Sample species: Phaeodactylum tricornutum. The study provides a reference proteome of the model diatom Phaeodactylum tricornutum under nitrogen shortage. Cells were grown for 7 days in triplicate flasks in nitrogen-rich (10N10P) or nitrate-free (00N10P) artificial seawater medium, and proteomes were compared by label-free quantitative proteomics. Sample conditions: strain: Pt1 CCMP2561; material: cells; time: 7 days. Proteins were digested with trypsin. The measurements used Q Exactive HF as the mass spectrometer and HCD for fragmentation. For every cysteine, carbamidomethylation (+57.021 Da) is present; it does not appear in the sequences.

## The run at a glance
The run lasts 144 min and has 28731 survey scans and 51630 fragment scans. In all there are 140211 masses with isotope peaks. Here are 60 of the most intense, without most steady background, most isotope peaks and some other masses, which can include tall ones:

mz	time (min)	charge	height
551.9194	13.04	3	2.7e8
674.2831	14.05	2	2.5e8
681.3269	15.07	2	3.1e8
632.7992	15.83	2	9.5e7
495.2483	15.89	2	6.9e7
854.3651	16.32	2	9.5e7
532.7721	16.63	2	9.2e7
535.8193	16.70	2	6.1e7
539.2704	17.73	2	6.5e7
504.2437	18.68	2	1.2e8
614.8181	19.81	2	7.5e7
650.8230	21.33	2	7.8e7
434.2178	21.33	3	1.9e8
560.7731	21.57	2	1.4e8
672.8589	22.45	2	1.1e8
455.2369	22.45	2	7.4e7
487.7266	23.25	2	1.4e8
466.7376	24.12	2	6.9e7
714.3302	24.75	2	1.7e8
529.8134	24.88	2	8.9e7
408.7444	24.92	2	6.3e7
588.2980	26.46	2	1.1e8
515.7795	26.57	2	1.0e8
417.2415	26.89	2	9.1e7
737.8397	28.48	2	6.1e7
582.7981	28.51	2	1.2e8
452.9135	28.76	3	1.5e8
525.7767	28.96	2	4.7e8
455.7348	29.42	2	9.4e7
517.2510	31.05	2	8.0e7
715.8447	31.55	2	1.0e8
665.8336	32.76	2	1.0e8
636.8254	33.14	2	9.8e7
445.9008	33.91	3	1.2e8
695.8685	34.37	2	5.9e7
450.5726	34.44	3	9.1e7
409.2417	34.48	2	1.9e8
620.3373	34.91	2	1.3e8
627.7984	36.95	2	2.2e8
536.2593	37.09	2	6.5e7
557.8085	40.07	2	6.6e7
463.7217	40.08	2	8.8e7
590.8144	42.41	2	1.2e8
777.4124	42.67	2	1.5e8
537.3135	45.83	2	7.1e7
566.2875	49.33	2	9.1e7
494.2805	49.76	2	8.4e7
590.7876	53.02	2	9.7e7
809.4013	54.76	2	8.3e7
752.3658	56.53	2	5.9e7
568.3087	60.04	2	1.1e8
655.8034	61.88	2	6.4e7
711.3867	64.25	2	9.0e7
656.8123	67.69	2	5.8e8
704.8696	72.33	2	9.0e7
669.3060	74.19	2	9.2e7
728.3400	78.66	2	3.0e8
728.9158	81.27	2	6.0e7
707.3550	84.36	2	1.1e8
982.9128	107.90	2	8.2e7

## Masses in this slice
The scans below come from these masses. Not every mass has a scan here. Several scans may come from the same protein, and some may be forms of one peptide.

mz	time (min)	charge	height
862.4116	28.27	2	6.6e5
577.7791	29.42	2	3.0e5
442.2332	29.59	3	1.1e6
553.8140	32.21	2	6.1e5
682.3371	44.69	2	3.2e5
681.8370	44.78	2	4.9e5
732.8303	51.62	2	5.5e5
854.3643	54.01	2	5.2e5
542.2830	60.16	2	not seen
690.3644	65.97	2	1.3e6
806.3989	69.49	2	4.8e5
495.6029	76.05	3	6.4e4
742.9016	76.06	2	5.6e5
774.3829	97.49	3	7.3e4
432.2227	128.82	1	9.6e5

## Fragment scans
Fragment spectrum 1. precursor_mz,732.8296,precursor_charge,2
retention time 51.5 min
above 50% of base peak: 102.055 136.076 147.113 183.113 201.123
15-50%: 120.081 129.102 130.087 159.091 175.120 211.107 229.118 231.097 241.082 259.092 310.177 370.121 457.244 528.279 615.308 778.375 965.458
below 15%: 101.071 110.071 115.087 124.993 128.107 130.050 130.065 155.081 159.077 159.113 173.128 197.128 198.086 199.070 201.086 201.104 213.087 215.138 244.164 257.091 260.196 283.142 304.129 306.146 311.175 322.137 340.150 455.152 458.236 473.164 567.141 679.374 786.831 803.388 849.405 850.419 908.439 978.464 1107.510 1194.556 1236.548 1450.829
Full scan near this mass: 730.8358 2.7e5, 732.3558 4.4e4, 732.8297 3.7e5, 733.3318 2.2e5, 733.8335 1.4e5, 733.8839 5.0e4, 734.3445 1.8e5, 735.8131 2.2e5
Peak assignments: 147.113 -> y1, 310.177 -> y2, 457.244 -> y3, 528.279 -> y4, 615.308 -> y5, 778.375 -> y6, 849.405 -> y7, 978.464 -> y8, 1107.510 -> y9, 1236.548 -> y10, 229.118 -> b2, 129.102 -> y1-H2O, 130.087 -> y1-NH3, 211.107 -> b2-H2O, 340.150 -> b3-H2O, 102.055 -> a1, 201.123 -> a2, 159.077 -> internal-SA, 201.086 -> internal-EA, 231.097 -> internal-EE-CO, 241.082 -> internal-EE-H2O, 259.092 -> internal-EE, 304.129 -> internal-AYS-H2O, 306.146 -> internal-SAF, 322.137 -> internal-AYS, 120.081 -> F immonium, 136.076 -> Y immonium
ID: EVEEEAYSAFYK, almost certain

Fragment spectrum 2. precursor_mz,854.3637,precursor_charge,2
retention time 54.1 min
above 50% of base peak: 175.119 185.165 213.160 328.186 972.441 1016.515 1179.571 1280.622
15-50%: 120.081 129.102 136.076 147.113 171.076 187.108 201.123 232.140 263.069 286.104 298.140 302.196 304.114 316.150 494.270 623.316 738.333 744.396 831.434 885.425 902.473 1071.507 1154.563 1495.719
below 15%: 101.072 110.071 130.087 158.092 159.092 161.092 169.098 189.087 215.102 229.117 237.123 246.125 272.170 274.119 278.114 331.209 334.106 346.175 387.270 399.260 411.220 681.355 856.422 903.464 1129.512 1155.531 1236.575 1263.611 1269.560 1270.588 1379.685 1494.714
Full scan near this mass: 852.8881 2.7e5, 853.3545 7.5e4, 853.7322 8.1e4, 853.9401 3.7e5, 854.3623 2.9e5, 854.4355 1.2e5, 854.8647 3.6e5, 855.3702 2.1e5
Peak assignments: 175.119 -> y1, 232.140 -> y2, 331.209 -> y3, 494.270 -> y4, 623.316 -> y5, 738.333 -> y6, 972.441 -> y8, 1071.507 -> y9, 189.087 -> b2, 304.114 -> b3, 158.092 -> y1-NH3, 171.076 -> b2-H2O, 286.104 -> b3-H2O, 161.092 -> a2, 334.106 -> internal-ADM[Oxidation], 120.081 -> F immonium, 136.076 -> Y immonium
ID: STDADM[Oxidation]VSFDEYVGR, almost certain

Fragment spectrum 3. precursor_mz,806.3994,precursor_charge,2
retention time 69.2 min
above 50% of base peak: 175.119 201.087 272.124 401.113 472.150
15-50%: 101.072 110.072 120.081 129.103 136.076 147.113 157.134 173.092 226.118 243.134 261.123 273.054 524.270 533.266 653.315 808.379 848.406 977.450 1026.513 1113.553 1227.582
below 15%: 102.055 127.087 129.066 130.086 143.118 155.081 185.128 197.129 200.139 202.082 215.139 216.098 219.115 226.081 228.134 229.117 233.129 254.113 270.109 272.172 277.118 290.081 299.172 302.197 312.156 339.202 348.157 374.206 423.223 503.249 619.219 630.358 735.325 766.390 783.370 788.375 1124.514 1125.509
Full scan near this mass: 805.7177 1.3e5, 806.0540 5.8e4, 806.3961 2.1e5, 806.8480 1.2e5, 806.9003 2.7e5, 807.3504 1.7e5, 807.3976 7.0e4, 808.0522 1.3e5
Peak assignments: 147.113 -> y1, 423.223 -> y3, 524.270 -> y4, 653.315 -> y5, 1026.513 -> y8, 1113.553 -> y9, 1227.582 -> y10, 201.087 -> b2, 272.124 -> b3, 129.103 -> y1-H2O, 130.086 -> y1-NH3, 254.113 -> b3-H2O, 102.055 -> a1, 173.092 -> a2, 299.172 -> internal-AIN, 348.157 -> internal-SPY, 374.206 -> internal-PYL, 503.249 -> internal-PYLE, 120.081 -> F immonium, 136.076 -> Y immonium
ID: EAAINSPYLETFEK, almost certain
Looks chimeric with: CEQAFELSDASAER (2+, m/z 806.85): 175.119 -> y1, 290.081 -> b2, 533.266 -> y5, 735.325 -> y7, 848.406 -> y8, 977.450 -> y9, 1124.514 -> y10

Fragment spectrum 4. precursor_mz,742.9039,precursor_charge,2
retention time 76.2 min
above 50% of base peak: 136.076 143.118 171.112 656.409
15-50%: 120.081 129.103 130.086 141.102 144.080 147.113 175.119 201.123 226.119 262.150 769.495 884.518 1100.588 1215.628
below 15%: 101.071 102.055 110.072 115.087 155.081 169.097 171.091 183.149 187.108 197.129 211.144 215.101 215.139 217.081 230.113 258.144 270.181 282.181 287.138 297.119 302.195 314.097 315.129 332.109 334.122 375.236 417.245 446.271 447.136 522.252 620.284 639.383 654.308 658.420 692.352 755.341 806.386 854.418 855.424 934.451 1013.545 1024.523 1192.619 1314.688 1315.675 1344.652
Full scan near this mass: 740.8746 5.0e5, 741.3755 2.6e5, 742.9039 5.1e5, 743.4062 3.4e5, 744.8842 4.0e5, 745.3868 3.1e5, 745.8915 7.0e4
Peak assignments: 175.119 -> y1, 262.150 -> y2, 375.236 -> y3, 446.271 -> y4, 656.409 -> y6, 769.495 -> y7, 884.518 -> y8, 1100.588 -> y10, 1215.628 -> y11, 1314.688 -> y12, 171.112 -> b2, 270.181 -> b3, 639.383 -> y6-NH3, 143.118 -> a2, 183.149 -> internal-LP-CO, 187.108 -> internal-VD-CO, 201.123 -> internal-IS, 211.144 -> internal-LP, 215.101 -> internal-VD, 217.081 -> internal-SE, 282.181 -> internal-PLA, 314.097 -> internal-DSE-H2O, 332.109 -> internal-DSE, 447.136 -> internal-DSED, 102.055 -> E immonium
ID: GIVDSEDLPLAISR, almost certain

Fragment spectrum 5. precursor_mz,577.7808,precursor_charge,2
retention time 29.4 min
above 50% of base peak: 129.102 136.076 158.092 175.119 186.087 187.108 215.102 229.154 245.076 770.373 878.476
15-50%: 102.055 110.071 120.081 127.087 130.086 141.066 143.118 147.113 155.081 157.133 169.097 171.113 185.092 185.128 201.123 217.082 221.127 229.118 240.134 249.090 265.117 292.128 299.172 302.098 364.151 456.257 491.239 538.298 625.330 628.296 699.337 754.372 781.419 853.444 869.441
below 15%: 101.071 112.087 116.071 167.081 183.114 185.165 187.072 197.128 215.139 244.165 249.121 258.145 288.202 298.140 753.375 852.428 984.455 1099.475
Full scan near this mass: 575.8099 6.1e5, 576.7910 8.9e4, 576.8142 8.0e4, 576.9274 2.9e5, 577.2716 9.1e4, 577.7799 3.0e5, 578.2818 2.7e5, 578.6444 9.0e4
Peak assignments: 175.119 -> y1, 538.298 -> y4, 625.330 -> y5, 781.419 -> y7, 878.476 -> y8, 158.092 -> y1-NH3, 249.090 -> a2, 102.055 -> E immonium, 112.087 -> R-NH3 immonium, 136.076 -> Y immonium
ID: M[Oxidation]EPGVSLYSR, almost certain

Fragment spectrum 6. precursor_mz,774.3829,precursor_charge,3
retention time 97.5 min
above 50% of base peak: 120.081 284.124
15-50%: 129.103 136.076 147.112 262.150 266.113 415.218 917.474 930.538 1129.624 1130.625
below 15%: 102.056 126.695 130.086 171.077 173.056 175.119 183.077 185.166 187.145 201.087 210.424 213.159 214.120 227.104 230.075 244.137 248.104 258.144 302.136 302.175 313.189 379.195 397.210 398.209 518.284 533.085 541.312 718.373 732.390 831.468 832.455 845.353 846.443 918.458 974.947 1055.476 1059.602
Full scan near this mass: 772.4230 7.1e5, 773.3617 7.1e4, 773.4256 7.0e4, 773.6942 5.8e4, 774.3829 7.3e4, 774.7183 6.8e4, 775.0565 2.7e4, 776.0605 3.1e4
Peak assignments: 175.119 -> y1, 262.150 -> y2, 718.373 -> y6, 846.443 -> y8, 917.474 -> y9, 1129.624 -> y11, 213.159 -> b2, 918.458 -> b8, 244.137 -> y2-H2O, 379.195 -> y7-H2O^2, 185.166 -> a2, 313.189 -> internal-AAGL, 102.056 -> E immonium, 136.076 -> Y immonium
ID: VLAEQVYDNCLVAAGLLDDSR, highly likely

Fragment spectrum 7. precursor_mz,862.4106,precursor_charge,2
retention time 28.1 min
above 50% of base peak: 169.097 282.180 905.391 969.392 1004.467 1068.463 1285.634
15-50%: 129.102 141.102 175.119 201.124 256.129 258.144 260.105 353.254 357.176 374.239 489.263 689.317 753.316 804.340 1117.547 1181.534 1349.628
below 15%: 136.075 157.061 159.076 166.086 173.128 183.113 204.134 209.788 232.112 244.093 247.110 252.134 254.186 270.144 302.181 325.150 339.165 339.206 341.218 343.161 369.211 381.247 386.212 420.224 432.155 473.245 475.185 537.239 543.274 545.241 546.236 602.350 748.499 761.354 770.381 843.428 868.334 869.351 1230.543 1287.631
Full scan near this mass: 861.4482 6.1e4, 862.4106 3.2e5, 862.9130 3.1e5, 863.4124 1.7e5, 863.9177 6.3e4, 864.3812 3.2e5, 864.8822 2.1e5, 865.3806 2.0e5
Peak assignments: 175.119 -> y1, 537.239 -> y5, 753.316 -> y7, 868.334 -> y8, 969.392 -> y9, 1068.463 -> y10, 1181.534 -> y11, 1349.628 -> y13, 201.124 -> b2, 543.274 -> b6, 386.212 -> y4-CH4SO, 473.245 -> y5-CH4SO, 689.317 -> y7-CH4SO, 804.340 -> y8-CH4SO, 905.391 -> y9-CH4SO, 1117.547 -> y11-CH4SO, 1285.634 -> y13-CH4SO, 183.113 -> b2-H2O, 270.144 -> b3-H2O, 357.176 -> b4-H2O, 173.128 -> a2, 256.129 -> internal-SPA, 282.180 -> internal-PAI, 343.161 -> internal-SSPA, 369.211 -> internal-SPAI, 381.247 -> internal-PAIV
ID: LSSSPAIVTDSESGAM[Oxidation]R, almost certain

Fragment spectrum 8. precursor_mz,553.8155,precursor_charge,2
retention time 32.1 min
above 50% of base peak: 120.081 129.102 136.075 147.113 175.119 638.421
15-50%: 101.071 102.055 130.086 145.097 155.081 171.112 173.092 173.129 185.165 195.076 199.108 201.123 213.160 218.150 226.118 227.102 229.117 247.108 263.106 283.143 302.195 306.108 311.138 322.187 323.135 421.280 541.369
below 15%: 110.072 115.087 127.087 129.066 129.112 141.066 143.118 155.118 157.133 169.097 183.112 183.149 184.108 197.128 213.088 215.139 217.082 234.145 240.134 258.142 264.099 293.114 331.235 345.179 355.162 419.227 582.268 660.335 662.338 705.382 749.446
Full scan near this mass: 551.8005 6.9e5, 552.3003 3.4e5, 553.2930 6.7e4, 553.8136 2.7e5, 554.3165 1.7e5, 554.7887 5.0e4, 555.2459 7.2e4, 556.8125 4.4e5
Peak assignments: 147.113 -> y1, 218.150 -> y2, 331.235 -> y3, 541.369 -> y5, 638.421 -> y6, 129.102 -> y1-H2O, 130.086 -> y1-NH3, 201.123 -> y2-NH3, 749.446 -> y7-H2O, 195.076 -> b2-NH3, 323.135 -> b3-NH3, 184.108 -> a2, 355.162 -> internal-PQE, 421.280 -> internal-PPLL, 101.071 -> Q immonium, 102.055 -> E immonium
ID: NPQEPPLLAK, almost certain

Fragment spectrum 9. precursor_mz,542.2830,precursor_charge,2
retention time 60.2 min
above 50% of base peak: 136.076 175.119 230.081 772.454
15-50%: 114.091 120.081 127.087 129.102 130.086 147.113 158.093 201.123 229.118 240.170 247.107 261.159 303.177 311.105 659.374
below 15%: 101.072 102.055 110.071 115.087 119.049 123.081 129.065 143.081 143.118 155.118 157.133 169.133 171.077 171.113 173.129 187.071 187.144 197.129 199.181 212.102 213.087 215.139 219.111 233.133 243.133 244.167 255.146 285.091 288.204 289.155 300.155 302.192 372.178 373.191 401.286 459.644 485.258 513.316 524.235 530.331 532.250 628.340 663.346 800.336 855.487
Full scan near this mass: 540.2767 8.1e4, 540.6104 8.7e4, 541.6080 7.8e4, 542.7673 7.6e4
Peak assignments: 175.119 -> y1, 288.204 -> y2, 401.286 -> y3, 530.331 -> y4, 659.374 -> y5, 772.454 -> y6, 311.105 -> b2, 158.093 -> y1-NH3, 247.107 -> b2-CH4SO, 372.178 -> internal-IEE, 485.258 -> internal-IEEI, 102.055 -> E immonium, 136.076 -> Y immonium
ID: YM[Oxidation]IEEILR via the M+1 peak, almost certain

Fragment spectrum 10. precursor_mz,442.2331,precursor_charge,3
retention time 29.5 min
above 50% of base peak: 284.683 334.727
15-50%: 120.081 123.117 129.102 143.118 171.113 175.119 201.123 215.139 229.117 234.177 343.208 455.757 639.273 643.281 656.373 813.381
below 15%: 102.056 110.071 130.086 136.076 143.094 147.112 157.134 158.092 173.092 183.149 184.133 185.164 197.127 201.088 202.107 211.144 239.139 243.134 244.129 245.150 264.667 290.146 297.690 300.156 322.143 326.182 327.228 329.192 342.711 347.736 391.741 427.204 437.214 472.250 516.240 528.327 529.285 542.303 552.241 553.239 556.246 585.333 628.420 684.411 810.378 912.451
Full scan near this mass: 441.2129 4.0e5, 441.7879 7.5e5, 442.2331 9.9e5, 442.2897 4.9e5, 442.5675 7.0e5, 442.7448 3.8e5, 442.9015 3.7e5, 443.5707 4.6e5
Peak assignments: 175.119 -> y1, 290.146 -> y2, 427.204 -> y3, 556.246 -> y4, 643.281 -> y5, 322.143 -> y5^2, 813.381 -> y7, 912.451 -> y8, 171.113 -> b2, 300.156 -> b3, 158.092 -> y1-NH3, 143.118 -> a2, 102.056 -> E immonium, 110.071 -> H immonium
ID: VAEIVGLSEHDR, almost certain

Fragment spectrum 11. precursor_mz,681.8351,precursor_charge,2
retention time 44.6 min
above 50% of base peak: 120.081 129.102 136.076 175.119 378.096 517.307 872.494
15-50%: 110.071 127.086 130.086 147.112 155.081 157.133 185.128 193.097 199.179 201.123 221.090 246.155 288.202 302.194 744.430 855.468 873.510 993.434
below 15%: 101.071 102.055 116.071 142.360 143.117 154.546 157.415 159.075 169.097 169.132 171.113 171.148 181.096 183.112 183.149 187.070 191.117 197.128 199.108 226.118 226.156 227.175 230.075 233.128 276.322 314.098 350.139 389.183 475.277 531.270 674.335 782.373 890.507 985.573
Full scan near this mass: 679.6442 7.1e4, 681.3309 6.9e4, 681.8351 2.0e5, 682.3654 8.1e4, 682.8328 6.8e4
Peak assignments: 175.119 -> y1, 246.155 -> y2, 517.307 -> y5, 744.430 -> y7, 872.494 -> y8, 985.573 -> y9, 378.096 -> b3, 855.468 -> y8-NH3, 314.098 -> b3-CH4SO, 389.183 -> internal-M[Oxidation]IQ, 101.071 -> Q immonium
ID: DDM[Oxidation]IQNLGTIAR, almost certain

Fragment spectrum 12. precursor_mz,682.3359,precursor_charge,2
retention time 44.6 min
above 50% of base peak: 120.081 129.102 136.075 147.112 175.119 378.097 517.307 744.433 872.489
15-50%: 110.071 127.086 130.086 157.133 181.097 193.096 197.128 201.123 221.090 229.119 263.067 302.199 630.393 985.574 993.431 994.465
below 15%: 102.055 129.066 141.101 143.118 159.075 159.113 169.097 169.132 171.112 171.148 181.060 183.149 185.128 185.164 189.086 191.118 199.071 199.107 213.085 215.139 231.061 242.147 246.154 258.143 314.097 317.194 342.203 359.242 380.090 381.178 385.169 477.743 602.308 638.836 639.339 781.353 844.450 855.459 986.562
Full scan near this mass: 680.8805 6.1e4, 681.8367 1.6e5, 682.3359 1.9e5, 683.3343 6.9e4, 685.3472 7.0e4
Peak assignments: 175.119 -> y1, 246.154 -> y2, 359.242 -> y3, 517.307 -> y5, 630.393 -> y6, 744.433 -> y7, 872.489 -> y8, 985.574 -> y9, 231.061 -> b2, 378.097 -> b3, 855.459 -> y8-NH3, 314.097 -> b3-CH4SO
ID: DDM[Oxidation]IQNLGTIAR via the M+1 peak, almost certain

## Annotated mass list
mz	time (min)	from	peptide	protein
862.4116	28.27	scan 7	LSSSPAIVTDSESGAM[Oxidation]R	Heat shock protein 90 (A0A8J9X8K3)
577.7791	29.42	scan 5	M[Oxidation]EPGVSLYSR	Heat shock protein 90 (A0A8J9X8K3)
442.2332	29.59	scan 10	VAEIVGLSEHDR	UDP-glucose 4-epimerase (B7FYA7)
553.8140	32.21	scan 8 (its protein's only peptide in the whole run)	NPQEPPLLAK	protein-L-isoaspartate(D-aspartate) O-methyltransferase (B7FUF2) (rests on one peptide)
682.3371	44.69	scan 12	DDM[Oxidation]IQNLGTIAR via the M+1 peak	Heat shock protein 90 (A0A8J9X8K3)
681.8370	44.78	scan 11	DDM[Oxidation]IQNLGTIAR	Heat shock protein 90 (A0A8J9X8K3)
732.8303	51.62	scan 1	EVEEEAYSAFYK	Heat shock protein 90 (A0A8J9X8K3)
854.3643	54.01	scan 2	STDADM[Oxidation]VSFDEYVGR	Heat shock protein 90 (A0A8J9X8K3)
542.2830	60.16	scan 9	YM[Oxidation]IEEILR via the M+1 peak	UDP-glucose 4-epimerase (B7FYA7)
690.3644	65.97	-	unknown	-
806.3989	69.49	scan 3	EAAINSPYLETFEK	Heat shock protein 90 (A0A8J9X8K3)
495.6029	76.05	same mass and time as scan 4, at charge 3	GIVDSEDLPLAISR	Heat shock protein 90 (A0A8J9X8K3)
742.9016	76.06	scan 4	GIVDSEDLPLAISR	Heat shock protein 90 (A0A8J9X8K3)
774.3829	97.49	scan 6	VLAEQVYDNCLVAAGLLDDSR	Heat shock protein 90 (A0A8J9X8K3)
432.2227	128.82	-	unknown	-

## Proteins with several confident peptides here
- Scans 1, 2, 3, 4, 5, 6, 7, 11 and 12: 8 peptides of Heat shock protein 90 (PTTT1_LOCUS43166, A0A8J9X8K3). These scans cover residues 174-185, 322-333, 375-384, 405-418, 490-504, 521-534, 626-642 and 690-710 of its 750 residues.
- Scans 9 and 10: 2 peptides of UDP-glucose 4-epimerase (PHATRDRAFT_27190, B7FYA7). These scans cover residues 49-60 and 168-175 of its 365 residues.